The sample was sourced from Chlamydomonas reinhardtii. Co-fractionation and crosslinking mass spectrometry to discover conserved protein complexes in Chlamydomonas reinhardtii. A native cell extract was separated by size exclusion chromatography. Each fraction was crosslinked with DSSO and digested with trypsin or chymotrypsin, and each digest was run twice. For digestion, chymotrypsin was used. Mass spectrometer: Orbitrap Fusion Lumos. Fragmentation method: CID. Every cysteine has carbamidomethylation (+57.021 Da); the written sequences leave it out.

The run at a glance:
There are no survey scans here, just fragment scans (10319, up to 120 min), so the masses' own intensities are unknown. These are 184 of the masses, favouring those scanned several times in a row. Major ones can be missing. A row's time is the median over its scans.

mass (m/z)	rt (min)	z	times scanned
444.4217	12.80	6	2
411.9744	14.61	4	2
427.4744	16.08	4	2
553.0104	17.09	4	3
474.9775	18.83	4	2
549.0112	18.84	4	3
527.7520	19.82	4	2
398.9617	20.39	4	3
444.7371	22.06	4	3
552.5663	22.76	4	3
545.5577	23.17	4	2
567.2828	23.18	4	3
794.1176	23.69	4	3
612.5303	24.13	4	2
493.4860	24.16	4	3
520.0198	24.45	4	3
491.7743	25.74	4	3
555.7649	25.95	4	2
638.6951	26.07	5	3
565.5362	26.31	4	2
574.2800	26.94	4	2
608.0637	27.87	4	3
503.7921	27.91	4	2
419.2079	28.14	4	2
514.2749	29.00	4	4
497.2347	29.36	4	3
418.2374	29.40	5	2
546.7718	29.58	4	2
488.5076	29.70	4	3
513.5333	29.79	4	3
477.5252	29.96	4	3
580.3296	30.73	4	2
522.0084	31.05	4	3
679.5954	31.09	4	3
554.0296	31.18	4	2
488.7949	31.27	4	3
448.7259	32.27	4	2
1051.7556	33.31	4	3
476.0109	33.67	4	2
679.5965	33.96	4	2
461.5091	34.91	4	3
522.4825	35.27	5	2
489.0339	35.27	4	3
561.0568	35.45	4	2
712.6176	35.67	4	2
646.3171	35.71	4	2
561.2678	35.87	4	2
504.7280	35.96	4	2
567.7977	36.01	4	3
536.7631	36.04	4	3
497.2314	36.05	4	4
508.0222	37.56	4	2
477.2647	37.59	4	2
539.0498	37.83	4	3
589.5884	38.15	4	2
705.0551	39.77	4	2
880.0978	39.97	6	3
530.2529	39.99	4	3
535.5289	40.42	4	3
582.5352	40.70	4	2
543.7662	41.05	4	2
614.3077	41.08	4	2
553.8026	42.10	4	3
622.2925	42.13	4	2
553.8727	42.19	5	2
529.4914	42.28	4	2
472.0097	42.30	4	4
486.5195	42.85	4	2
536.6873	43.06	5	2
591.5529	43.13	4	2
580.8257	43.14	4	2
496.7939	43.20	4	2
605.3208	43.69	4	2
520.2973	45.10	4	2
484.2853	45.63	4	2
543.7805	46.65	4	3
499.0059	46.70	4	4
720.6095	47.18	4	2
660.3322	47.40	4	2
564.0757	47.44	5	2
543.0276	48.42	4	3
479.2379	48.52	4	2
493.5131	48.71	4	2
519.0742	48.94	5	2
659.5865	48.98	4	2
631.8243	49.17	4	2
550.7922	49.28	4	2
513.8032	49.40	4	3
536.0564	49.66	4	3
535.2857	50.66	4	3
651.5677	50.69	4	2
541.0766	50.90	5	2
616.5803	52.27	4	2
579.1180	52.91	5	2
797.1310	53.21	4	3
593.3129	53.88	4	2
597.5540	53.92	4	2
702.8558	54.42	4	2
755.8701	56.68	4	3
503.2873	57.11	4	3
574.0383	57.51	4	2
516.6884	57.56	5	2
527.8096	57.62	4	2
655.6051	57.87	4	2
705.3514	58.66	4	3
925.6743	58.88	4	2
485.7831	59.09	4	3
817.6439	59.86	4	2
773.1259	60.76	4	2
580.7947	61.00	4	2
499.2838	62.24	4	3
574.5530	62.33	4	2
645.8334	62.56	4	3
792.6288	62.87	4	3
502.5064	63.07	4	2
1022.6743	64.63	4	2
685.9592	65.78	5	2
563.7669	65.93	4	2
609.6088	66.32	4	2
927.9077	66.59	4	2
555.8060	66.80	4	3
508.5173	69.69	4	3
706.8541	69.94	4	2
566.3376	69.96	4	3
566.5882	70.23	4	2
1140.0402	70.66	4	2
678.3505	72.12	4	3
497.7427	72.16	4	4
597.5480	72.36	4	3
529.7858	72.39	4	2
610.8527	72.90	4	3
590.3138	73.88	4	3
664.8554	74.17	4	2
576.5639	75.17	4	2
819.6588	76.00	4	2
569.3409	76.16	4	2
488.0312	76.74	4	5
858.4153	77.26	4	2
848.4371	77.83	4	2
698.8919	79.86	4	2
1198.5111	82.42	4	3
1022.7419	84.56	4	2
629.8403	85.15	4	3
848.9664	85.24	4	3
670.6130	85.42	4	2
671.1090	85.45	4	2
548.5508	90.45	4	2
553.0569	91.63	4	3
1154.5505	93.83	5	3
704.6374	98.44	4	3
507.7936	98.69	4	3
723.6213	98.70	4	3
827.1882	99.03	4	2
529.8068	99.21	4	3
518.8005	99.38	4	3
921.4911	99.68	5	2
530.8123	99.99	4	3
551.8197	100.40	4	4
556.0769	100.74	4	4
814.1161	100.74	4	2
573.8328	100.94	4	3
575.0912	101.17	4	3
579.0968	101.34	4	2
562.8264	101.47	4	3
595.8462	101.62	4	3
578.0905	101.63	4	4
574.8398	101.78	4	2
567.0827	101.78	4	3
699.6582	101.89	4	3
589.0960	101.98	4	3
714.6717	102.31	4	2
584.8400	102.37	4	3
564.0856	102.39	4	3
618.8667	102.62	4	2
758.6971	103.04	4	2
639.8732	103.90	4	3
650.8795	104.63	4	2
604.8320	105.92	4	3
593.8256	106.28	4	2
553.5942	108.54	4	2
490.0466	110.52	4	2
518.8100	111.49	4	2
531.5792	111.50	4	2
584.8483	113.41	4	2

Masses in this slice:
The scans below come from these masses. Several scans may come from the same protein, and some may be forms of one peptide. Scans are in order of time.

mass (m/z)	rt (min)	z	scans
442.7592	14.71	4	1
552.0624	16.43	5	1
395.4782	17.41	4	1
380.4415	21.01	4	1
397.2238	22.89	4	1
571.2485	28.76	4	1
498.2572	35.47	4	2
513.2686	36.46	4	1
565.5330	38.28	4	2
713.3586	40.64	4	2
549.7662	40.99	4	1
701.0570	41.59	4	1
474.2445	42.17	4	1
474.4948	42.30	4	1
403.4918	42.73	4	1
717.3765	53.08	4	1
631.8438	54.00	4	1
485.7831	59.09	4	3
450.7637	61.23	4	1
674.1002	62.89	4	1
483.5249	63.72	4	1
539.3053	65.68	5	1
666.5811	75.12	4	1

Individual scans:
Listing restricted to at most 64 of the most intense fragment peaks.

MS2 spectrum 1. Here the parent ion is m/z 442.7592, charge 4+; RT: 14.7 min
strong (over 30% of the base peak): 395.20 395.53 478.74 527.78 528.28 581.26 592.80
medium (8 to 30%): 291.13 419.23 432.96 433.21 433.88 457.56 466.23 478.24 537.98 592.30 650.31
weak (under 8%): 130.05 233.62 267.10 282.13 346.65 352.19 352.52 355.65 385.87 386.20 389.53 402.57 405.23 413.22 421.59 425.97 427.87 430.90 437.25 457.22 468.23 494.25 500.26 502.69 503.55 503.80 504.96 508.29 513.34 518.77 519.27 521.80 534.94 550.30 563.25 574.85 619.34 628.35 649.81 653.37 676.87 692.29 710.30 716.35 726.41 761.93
Peak assignments: [(513.34, "y5"), (504.96, "y15+++"), (537.98, "y16+++"), (628.35, "b13++"), (419.23, "b13+++"), (676.87, "b14++"), (726.41, "b15++"), (761.93, "b16++"), (508.29, "b16+++"), (619.34, "b13-H2O++")]
Proposed sequence: GVVRAGAKRSTGDPVAVK (prob. 0.45)
From: Calcium-dependent protein kinase (CrCDPK1, A8IHF4), if the peptide is right

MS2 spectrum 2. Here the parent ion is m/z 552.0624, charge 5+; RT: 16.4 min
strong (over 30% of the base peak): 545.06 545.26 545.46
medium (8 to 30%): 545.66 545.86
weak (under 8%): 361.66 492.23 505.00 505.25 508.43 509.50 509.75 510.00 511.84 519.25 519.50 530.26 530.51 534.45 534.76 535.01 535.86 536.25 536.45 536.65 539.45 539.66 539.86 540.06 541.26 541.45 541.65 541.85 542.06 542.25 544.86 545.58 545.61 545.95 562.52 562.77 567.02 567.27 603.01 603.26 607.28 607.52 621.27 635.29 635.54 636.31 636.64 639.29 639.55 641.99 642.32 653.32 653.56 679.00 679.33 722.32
Peak assignments: [(492.23, "y4"), (621.27, "y5"), (722.32, "y6"), (361.66, "y6++"), (636.31, "b18+++"), (679.00, "b19+++"), (603.26, "y5-H2O"), (636.64, "b18+++ M+1"), (679.33, "b19+++ M+1")]
Proposed sequence: ALKEGSRDSADKDM(ox)VVSTQTEEKSE (prob. 0.60)
From: Uncharacterized protein (CHLRE_07g352850v5, A8IUC3), if the peptide is right

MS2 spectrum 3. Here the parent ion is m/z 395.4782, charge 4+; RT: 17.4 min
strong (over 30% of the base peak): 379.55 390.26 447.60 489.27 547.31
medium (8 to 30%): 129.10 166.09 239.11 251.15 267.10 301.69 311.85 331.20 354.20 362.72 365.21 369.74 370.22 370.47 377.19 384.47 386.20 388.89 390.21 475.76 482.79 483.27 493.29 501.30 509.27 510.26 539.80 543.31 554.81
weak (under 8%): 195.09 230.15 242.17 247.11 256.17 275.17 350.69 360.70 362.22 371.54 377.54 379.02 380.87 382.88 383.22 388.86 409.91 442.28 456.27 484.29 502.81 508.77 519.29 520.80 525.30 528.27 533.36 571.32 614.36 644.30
Peak assignments: [(501.30, "y5"), (251.15, "y5++"), (614.36, "y11++"), (409.91, "y11+++"), (447.60, "y12+++"), (493.29, "y13+++"), (370.22, "y13++++"), (239.11, "b2"), (475.76, "b8++"), (539.80, "b9++"), (483.27, "b13+++"), (370.47, "y13++++ M+1")]
Proposed sequence: THIVRDVEKPGSKL (prob. 0.80)
From: Uncharacterized protein (CHLRE_10g417700v5, A8ID84), if the peptide is right

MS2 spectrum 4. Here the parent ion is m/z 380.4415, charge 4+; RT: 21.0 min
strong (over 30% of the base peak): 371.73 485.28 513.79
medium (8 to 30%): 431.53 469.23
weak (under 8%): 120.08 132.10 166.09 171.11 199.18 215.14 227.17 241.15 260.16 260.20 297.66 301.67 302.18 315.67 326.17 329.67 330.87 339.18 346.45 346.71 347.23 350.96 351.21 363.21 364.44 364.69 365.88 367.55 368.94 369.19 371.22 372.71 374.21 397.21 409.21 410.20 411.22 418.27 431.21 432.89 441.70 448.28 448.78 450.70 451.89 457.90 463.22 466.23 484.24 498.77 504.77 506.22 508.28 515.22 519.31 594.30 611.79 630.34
Peak assignments: [(166.09, "y1"), (329.67, "y6++"), (431.53, "y11+++"), (469.23, "y12+++"), (227.17, "b2"), (374.21, "b3"), (409.21, "b10+++"), (432.89, "b11+++"), (451.89, "b12+++"), (199.18, "a2"), (364.44, "precursor-CH4SO++++"), (120.08, "imm(F)"), (364.69, "precursor-CH4SO++++ M+1")]
Proposed sequence: LLM(ox)SRDEARHAGF (prob. 0.85)
From: Magnesium-protoporphyrin IX monomethyl ester [oxidative] cyclase 1, chloroplastic (CRD1, Q9LD46)

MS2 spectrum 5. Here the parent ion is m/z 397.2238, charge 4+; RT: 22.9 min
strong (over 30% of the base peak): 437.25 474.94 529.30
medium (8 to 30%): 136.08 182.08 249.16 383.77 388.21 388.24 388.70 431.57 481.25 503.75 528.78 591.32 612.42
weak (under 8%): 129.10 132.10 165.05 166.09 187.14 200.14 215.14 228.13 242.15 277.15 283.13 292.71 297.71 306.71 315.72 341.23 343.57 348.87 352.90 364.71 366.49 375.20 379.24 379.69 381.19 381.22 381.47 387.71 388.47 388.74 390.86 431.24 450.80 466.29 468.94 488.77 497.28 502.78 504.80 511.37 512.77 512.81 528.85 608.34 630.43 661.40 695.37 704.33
Peak assignments: [(182.08, "y1"), (661.40, "y5"), (497.28, "y8++"), (591.32, "y10++"), (437.25, "y11+++"), (474.94, "y12+++"), (277.15, "b2"), (431.24, "b11+++"), (468.94, "b12+++"), (249.16, "a2"), (381.22, "precursor-CH4SO++++"), (529.30, "precursor+++"), (136.08, "imm(Y)"), (381.47, "precursor-CH4SO++++ M+1")]
Proposed sequence: YIKSTM(ox)GKPIRIY (prob. 0.99)
From: Large ribosomal subunit protein uL1 (RPL10A, Q9SW75)

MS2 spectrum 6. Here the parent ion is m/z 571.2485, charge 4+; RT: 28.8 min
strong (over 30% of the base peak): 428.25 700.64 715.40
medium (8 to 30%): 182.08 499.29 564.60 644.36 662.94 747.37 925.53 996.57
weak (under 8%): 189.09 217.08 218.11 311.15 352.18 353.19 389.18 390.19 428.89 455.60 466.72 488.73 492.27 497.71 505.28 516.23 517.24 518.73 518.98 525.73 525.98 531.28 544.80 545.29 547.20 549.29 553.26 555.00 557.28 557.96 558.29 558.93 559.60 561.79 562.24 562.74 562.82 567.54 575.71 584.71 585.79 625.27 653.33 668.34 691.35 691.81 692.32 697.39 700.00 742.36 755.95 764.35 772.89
Peak assignments: [(182.08, "y1"), (584.71, "y9++"), (557.28, "b10++"), (585.79, "b11++"), (662.94, "b17+++"), (700.64, "b18+++"), (547.20, "y8-H2O++"), (575.71, "y9-H2O++"), (555.00, "precursor-CH4SO++++")]
Proposed sequence: RINVRGCDAAGPCCHM(ox)DLY with an M+1 precursor (prob. 0.45)
From: Pherophorin domain-containing protein (CHLRE_01g047265v5, A0A2K3E7T6), if the peptide is right

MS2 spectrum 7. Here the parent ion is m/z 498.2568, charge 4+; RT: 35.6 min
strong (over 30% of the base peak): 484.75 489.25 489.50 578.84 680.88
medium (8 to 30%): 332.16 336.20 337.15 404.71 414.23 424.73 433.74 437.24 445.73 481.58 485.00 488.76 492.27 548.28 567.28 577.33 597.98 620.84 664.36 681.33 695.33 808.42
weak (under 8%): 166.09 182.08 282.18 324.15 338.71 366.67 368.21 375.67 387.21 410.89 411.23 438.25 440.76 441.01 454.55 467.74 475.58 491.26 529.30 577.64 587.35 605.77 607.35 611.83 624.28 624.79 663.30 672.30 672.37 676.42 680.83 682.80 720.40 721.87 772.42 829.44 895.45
Peak assignments: [(491.26, "y4"), (548.28, "y5"), (663.30, "y6"), (332.16, "y6++"), (375.67, "y7++"), (577.33, "b12++"), (620.84, "b13++"), (414.23, "b13+++"), (664.36, "b14++"), (721.87, "b15++"), (481.58, "b15+++"), (366.67, "y7-H2O++"), (611.83, "b13-H2O++")]
Proposed sequence: SGGGRGIVRVDVSSDGGKTW (prob. 0.90)
From: Sulfite oxidase (CHLRE_04g217929v5, A8JEP4)

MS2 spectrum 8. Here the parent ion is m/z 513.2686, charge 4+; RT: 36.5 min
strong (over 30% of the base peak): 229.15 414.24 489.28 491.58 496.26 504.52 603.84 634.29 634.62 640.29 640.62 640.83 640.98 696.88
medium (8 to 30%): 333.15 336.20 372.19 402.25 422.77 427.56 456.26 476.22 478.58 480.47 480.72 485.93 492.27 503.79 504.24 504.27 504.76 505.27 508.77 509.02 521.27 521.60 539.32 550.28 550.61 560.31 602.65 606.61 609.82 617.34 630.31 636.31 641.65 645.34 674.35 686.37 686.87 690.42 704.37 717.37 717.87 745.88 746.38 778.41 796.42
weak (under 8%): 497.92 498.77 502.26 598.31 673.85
Peak assignments: [(402.25, "y3"), (489.28, "y4"), (560.31, "y5"), (617.34, "y6"), (704.37, "y7"), (609.82, "b11++"), (645.34, "b12++"), (673.85, "b13++"), (717.37, "b14++"), (478.58, "b14+++"), (745.88, "b15++"), (521.27, "b16+++"), (550.28, "b17+++"), (372.19, "y8-H2O++"), (508.77, "precursor-H2O++++"), (509.02, "precursor-NH3++++"), (521.60, "b16+++ M+1"), (550.61, "b17+++ M+1"), (674.35, "b13++ M+1"), (717.87, "b14++ M+1"), (746.38, "b15++ M+1")]
Proposed sequence: FKEKDVGSVDIAGSGASRNL (prob. 0.90)
From: Magnesium-protoporphyrin IX monomethyl ester [oxidative] cyclase 1, chloroplastic (CRD1, Q9LD46)

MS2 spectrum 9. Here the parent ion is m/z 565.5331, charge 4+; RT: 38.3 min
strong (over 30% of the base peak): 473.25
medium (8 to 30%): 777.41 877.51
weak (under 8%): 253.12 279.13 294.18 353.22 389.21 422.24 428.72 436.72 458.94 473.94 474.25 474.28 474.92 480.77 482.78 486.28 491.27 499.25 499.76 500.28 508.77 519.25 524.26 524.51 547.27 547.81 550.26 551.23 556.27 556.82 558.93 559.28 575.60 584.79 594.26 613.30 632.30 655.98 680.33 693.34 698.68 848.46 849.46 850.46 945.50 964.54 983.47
Peak assignments: [(294.18, "y2"), (422.24, "y4"), (389.21, "y7++"), (575.60, "b15+++"), (613.30, "b16+++"), (632.30, "b17+++"), (983.47, "b18++"), (655.98, "b18+++"), (698.68, "b19+++")]
Proposed sequence: M(ox)REIVHIQGGQCGNQIGAKF (prob. 0.90)
From: Tubulin beta-1/beta-2 chain (TUBB1, P04690)

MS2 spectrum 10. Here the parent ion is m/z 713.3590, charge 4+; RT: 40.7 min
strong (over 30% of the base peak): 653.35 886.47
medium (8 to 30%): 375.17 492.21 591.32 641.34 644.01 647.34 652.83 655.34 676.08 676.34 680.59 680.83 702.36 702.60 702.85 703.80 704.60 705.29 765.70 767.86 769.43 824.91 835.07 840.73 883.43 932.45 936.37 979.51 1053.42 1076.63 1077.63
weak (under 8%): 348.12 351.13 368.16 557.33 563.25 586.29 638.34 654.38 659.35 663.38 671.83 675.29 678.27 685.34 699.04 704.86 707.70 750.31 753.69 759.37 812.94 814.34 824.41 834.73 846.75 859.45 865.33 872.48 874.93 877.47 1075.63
Peak assignments: [(557.33, "y5"), (859.45, "y8"), (586.29, "b11++"), (767.86, "b14++"), (824.41, "b15++"), (874.93, "b16++"), (932.45, "b17++"), (840.73, "b23+++"), (883.43, "b24+++"), (824.91, "b15++ M+1")]
Proposed sequence: TPGTRNRSVSDFSELTDKNSTPEKAL (prob. 0.90)
From: Large ribosomal subunit protein uL2c (rpl2, Q8HTL2)

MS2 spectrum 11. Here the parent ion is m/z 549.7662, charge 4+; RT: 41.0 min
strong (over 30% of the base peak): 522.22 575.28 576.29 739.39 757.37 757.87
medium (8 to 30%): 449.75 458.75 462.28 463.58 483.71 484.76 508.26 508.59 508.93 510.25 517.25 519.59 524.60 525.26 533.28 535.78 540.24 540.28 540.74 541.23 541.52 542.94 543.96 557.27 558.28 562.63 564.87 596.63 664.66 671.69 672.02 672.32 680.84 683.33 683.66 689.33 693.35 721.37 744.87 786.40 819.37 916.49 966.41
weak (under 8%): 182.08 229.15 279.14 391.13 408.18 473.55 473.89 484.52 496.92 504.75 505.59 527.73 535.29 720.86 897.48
Peak assignments: [(182.08, "y1"), (680.84, "y11++"), (744.87, "y12++"), (496.92, "y12+++"), (596.63, "y16+++"), (664.66, "y18+++"), (683.66, "y19+++"), (672.32, "b19+++")]
Proposed sequence: FGGFGGGQQEEEVRKGHTIY (prob. 0.90)
From: Uncharacterized protein (CHLRE_07g320150v5, A8I6Y0)

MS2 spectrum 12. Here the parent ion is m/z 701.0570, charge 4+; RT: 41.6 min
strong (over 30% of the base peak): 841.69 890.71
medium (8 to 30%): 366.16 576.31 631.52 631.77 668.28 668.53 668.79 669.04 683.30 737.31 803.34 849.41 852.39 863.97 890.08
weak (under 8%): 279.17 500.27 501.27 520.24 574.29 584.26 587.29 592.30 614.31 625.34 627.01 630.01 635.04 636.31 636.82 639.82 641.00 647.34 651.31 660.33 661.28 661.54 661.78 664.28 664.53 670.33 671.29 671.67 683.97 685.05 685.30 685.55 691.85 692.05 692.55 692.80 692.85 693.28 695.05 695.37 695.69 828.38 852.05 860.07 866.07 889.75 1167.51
Peak assignments: [(279.17, "y2"), (592.30, "y5"), (661.54, "y22++++"), (683.30, "y23++++"), (828.38, "b8"), (683.97, "b18+++"), (737.31, "b19+++"), (803.34, "b21+++"), (841.69, "b22+++"), (890.71, "b23+++"), (574.29, "y5-H2O"), (661.78, "y22++++ M+1")]
Proposed sequence: ASAPRTEDCVGCKRCETACPTDFL (prob. 0.90)
From: Photosystem I iron-sulfur center (psaC, Q00914)

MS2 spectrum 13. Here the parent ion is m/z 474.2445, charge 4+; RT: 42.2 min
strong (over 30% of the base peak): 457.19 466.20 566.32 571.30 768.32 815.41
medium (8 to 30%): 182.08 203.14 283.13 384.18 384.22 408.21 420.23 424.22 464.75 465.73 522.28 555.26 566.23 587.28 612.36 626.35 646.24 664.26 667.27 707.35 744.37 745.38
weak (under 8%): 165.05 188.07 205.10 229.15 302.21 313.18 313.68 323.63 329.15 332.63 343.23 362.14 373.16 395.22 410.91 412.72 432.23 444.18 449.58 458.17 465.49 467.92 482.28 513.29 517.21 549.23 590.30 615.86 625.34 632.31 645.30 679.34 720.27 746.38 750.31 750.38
Peak assignments: [(182.08, "y1"), (549.23, "y4"), (664.26, "y5"), (332.63, "y5++"), (384.22, "b6++"), (482.28, "b8++"), (566.32, "b10++"), (615.86, "b11++"), (410.91, "b11+++"), (646.24, "y5-H2O"), (323.63, "y5-H2O++"), (373.16, "y6-H2O++"), (555.26, "y10-H2O++"), (815.41, "y14-H2O++"), (408.21, "internal-RNH")]
Proposed sequence: FVRNHLPVPAVDTEHY (prob. 0.90)
From: Sulfite oxidase (CHLRE_04g217929v5, A8JEP4)

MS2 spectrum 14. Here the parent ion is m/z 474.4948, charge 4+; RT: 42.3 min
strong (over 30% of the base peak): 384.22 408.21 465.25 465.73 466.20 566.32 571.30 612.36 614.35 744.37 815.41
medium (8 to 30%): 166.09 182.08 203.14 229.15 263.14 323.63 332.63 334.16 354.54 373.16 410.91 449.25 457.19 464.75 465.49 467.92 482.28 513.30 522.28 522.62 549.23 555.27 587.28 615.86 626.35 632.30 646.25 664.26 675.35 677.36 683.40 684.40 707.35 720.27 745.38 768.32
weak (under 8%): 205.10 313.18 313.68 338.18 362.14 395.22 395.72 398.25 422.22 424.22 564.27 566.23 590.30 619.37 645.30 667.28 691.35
Peak assignments: [(182.08, "y1"), (549.23, "y4"), (664.26, "y5"), (332.63, "y5++"), (564.27, "y10++"), (384.22, "b6++"), (482.28, "b8++"), (566.32, "b10++"), (615.86, "b11++"), (410.91, "b11+++"), (449.25, "b12+++"), (646.25, "y5-H2O"), (323.63, "y5-H2O++"), (373.16, "y6-H2O++"), (555.27, "y10-H2O++"), (815.41, "y14-H2O++"), (408.21, "internal-RNH")]
Proposed sequence: FVRNHLPVPAVDTEHY with an M+1 precursor (prob. 0.90)
From: Sulfite oxidase (CHLRE_04g217929v5, A8JEP4)

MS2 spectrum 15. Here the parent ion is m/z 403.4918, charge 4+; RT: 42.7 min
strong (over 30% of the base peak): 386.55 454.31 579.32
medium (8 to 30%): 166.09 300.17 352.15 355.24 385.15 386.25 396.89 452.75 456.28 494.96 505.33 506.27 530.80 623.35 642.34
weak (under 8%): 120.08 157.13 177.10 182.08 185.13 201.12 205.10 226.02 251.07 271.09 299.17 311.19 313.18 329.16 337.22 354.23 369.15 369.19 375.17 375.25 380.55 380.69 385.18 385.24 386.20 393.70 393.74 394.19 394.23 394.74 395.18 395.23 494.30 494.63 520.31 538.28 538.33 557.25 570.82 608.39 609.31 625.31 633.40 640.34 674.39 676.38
Peak assignments: [(205.10, "y1"), (452.75, "y8++"), (530.80, "y10++"), (579.32, "y11++"), (386.55, "y11+++"), (355.24, "b3"), (454.31, "b4"), (608.39, "b6"), (354.23, "b7++"), (120.08, "b2-NH3++"), (201.12, "internal-VT")]
Proposed sequence: RVVVPGVTGARSVKW (prob. 0.90)
From: Sulfite oxidase (CHLRE_04g217929v5, A8JEP4)

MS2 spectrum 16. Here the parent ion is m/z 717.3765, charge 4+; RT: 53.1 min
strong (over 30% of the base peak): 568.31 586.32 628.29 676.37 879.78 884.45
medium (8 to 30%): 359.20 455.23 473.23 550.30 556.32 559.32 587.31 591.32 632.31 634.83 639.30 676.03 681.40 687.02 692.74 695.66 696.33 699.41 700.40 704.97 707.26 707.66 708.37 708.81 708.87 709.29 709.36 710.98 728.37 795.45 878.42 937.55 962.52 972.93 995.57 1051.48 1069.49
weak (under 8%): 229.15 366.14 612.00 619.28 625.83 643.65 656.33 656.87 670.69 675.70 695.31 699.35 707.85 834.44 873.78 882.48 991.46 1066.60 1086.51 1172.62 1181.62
Peak assignments: [(587.31, "y9++"), (708.87, "y11++"), (884.45, "y14++"), (550.30, "b9++")]
Proposed sequence: PEAQKLFERFGFKDRLPYNRFAH (prob. 0.35)

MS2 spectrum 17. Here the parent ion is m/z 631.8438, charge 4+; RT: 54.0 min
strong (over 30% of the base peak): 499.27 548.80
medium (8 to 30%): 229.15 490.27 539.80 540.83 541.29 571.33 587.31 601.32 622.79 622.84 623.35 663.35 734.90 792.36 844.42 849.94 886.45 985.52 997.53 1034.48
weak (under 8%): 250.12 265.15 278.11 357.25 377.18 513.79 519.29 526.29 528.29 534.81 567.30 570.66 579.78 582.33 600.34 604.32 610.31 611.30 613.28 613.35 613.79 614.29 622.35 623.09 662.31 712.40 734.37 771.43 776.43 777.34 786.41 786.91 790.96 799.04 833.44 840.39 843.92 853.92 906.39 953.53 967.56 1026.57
Peak assignments: [(734.90, "y13++"), (490.27, "y13+++"), (849.94, "y15++"), (712.40, "b6"), (528.29, "b9++"), (833.44, "b15++"), (519.29, "b9-H2O++")]
Proposed sequence: QNKIDLITEPNAISQHDAIKKF with an M+1 precursor (prob. 0.50)
From: Elongation factor Tu, chloroplastic (CHLRE_02g098450v5, A8I232), if the peptide is right

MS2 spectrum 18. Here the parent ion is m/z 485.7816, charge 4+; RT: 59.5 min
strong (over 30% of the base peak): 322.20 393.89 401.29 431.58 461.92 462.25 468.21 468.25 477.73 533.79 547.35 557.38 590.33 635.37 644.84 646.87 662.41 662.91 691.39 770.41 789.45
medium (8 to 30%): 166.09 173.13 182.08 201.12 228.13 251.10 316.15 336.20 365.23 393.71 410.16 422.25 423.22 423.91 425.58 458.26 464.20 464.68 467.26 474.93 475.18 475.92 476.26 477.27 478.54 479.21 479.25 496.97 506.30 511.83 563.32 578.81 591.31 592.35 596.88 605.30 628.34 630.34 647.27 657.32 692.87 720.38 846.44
Peak assignments: [(401.29, "y3"), (557.38, "y5"), (635.37, "y11++"), (423.91, "y11+++"), (336.20, "b6++"), (393.71, "b7++"), (578.81, "b10++"), (628.34, "b11++"), (461.92, "b12+++"), (462.25, "b12+++ M+1")]
Proposed sequence: CKLLGVDNKQVQGVIRL (prob. 0.90)
From: Uncharacterized protein (CHLRE_05g242400v5, A8I547)

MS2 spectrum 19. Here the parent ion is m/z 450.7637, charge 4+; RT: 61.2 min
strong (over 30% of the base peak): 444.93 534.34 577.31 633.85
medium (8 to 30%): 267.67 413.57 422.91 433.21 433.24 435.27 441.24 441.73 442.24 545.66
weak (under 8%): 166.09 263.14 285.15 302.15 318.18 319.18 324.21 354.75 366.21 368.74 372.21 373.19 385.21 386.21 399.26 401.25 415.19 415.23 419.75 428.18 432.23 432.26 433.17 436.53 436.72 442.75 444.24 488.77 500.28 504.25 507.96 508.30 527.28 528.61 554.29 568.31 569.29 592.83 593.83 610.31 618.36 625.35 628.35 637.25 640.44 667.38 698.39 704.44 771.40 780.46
Peak assignments: [(166.09, "y1"), (435.27, "y3"), (534.34, "y4"), (267.67, "y4++"), (324.21, "y5++"), (704.44, "y6"), (401.25, "y7++"), (500.28, "b9++"), (366.21, "b10+++"), (577.31, "b11++"), (385.21, "b11+++"), (633.85, "b12++"), (422.91, "b12+++"), (507.96, "b14+++"), (545.66, "b15+++"), (628.35, "y11-NH3++"), (568.31, "b11-H2O++"), (415.23, "internal-NTAK"), (508.30, "b14+++ M+1")]
Proposed sequence: INTAKKDEVPGIVRLF (prob. 0.85)
From: PUM-HD domain-containing protein (CHLRE_12g528950v5, A0A2K3D4N6)

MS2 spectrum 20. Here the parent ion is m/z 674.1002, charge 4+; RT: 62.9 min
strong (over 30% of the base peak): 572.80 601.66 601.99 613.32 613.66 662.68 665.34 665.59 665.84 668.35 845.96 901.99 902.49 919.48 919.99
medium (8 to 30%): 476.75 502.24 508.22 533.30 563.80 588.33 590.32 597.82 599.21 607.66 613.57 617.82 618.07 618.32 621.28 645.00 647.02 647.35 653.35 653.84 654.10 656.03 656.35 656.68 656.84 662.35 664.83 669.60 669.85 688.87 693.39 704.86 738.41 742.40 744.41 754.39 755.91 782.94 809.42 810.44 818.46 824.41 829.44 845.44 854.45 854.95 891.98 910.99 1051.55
Peak assignments: [(588.33, "y4"), (744.41, "y6"), (782.94, "y14++"), (818.46, "y15++"), (693.39, "y19+++"), (742.40, "y20+++"), (617.82, "y22++++"), (599.21, "b5-NH3"), (824.41, "b15-H2O++"), (669.60, "precursor-H2O++++"), (669.85, "precursor-NH3++++"), (618.07, "y22++++ M+1"), (618.32, "y22++++ M+2")]
Proposed sequence: QPNEM(ox)IDTIAITKGHGVQGVVQRW (prob. 0.90)
From: Uncharacterized protein (CHLRE_10g417700v5, A8ID84)

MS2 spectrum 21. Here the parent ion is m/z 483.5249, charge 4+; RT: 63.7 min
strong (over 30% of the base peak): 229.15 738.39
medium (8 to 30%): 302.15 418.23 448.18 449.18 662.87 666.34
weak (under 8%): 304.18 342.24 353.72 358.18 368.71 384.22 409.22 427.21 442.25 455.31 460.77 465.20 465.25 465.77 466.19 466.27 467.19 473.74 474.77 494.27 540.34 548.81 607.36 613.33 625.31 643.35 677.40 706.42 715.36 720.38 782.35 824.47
Peak assignments: [(494.27, "y4"), (607.36, "y5"), (304.18, "y5++"), (706.42, "y6"), (353.72, "y6++"), (465.77, "y15++++"), (548.81, "b9++"), (613.33, "b10++"), (409.22, "b10+++"), (662.87, "b11++"), (442.25, "b11+++"), (466.27, "y8-NH3++"), (824.47, "b14-NH3++")]
Proposed sequence: ARLTREQQLEVIARTF (prob. 0.90)
From: formate C-acetyltransferase (pfl, Q1RS83)

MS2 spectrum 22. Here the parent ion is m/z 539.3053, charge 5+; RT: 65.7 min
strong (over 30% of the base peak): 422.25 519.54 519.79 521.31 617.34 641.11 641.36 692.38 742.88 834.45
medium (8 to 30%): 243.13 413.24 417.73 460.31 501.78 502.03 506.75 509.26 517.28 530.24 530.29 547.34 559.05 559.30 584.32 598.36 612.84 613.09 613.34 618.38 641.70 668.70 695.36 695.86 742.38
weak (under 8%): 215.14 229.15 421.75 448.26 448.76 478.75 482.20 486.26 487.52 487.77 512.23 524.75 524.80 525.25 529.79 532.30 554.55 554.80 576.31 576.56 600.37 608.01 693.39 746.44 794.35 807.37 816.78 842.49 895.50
Peak assignments: [(460.31, "y4"), (547.34, "y5"), (618.38, "y6"), (746.44, "y8"), (422.25, "y9++"), (584.32, "b16+++"), (617.34, "b17+++"), (668.70, "b19+++"), (692.38, "b20+++"), (816.78, "b24+++"), (600.37, "y6-H2O"), (413.24, "y9-H2O++")]
Proposed sequence: IDIRAIREKEASGVPDVPGAASSKLL (prob. 0.90)
From: Calcium sensing receptor (CaS, Q75T33)

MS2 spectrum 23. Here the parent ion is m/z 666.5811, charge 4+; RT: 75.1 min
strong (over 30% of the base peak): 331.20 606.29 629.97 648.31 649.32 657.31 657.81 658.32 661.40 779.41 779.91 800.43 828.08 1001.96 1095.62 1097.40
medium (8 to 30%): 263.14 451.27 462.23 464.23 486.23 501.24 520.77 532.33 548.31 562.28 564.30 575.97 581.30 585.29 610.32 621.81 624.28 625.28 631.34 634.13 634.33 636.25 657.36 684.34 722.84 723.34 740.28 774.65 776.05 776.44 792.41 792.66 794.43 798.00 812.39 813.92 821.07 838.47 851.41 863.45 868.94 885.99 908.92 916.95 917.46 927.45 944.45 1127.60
Peak assignments: [(451.27, "y3"), (661.40, "y5"), (331.20, "y5++"), (610.32, "y10++"), (812.39, "y13++"), (868.94, "y14++"), (927.45, "b9"), (464.23, "b9++"), (520.77, "b10++"), (649.32, "b12++"), (722.84, "b13++"), (851.41, "b15++"), (908.92, "b16++"), (606.29, "b16+++"), (944.45, "b17++"), (629.97, "b17+++"), (1001.96, "b18++"), (776.05, "b21+++"), (828.08, "b22+++"), (723.34, "b13++ M+1")]
Proposed sequence: GREEAAEALIEQM(ox)TRDADPIIRY (prob. 0.99)
From: 26S proteasome non-ATPase regulatory subunit 1 homolog (CHLRE_17g727950v5, A0A2K3CQS9)

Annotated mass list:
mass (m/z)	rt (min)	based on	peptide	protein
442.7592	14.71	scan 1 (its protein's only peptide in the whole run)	GVVRAGAKRSTGDPVAVK (only a guess)	CrCDPK1, if the peptide is right (rests on one peptide)
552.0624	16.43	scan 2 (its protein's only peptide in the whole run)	ALKEGSRDSADKDM(ox)VVSTQTEEKSE (uncertain)	Uncharacterized protein (A8IUC3), if the peptide is right (rests on one peptide)
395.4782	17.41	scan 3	THIVRDVEKPGSKL (uncertain)	Uncharacterized protein (A8ID84), if the peptide is right
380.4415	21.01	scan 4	LLM(ox)SRDEARHAGF	CRD1
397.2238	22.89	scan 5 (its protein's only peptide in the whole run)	YIKSTM(ox)GKPIRIY	RPL10A (rests on one peptide)
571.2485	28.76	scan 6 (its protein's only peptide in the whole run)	RINVRGCDAAGPCCHM(ox)DLY with an M+1 precursor (only a guess)	Pherophorin domain-containing protein (A0A2K3E7T6), if the peptide is right (rests on one peptide)
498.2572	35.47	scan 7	SGGGRGIVRVDVSSDGGKTW	Sulfite oxidase (A8JEP4)
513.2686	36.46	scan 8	FKEKDVGSVDIAGSGASRNL	CRD1
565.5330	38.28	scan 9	M(ox)REIVHIQGGQCGNQIGAKF	TUBB1
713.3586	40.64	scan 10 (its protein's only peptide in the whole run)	TPGTRNRSVSDFSELTDKNSTPEKAL	rpl2 (rests on one peptide)
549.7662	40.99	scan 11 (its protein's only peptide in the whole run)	FGGFGGGQQEEEVRKGHTIY	Uncharacterized protein (A8I6Y0) (rests on one peptide)
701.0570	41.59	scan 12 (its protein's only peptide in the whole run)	ASAPRTEDCVGCKRCETACPTDFL	psaC (rests on one peptide)
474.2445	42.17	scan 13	FVRNHLPVPAVDTEHY	Sulfite oxidase (A8JEP4)
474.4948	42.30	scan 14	FVRNHLPVPAVDTEHY with an M+1 precursor	Sulfite oxidase (A8JEP4)
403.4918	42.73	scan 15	RVVVPGVTGARSVKW	Sulfite oxidase (A8JEP4)
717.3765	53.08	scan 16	PEAQKLFERFGFKDRLPYNRFAH (only a guess)	-
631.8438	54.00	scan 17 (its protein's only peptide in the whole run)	QNKIDLITEPNAISQHDAIKKF with an M+1 precursor (only a guess)	Elongation factor Tu, chloroplastic (A8I232), if the peptide is right (rests on one peptide)
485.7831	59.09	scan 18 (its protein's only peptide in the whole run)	CKLLGVDNKQVQGVIRL	Uncharacterized protein (A8I547) (rests on one peptide)
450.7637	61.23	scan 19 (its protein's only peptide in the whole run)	INTAKKDEVPGIVRLF	PUM-HD domain-containing protein (A0A2K3D4N6) (rests on one peptide)
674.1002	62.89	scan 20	QPNEM(ox)IDTIAITKGHGVQGVVQRW	Uncharacterized protein (A8ID84)
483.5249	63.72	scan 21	ARLTREQQLEVIARTF	pfl
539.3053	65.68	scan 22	IDIRAIREKEASGVPDVPGAASSKLL	CaS
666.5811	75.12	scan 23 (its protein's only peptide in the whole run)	GREEAAEALIEQM(ox)TRDADPIIRY	26S proteasome non-ATPase regulatory subunit 1 homolog (A0A2K3CQS9) (rests on one peptide)

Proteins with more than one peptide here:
- Scans 4 and 8: 2 peptides of Magnesium-protoporphyrin IX monomethyl ester [oxidative] cyclase 1, chloroplastic (CRD1, Q9LD46). These scans cover residues 167-179 and 386-405 of its 407 residues.
- Scans 7, 13, 14 and 15: 3 peptides of Sulfite oxidase (CHLRE_04g217929v5, A8JEP4). These scans cover residues 263-278, 416-430 and 503-522 of its 605 residues.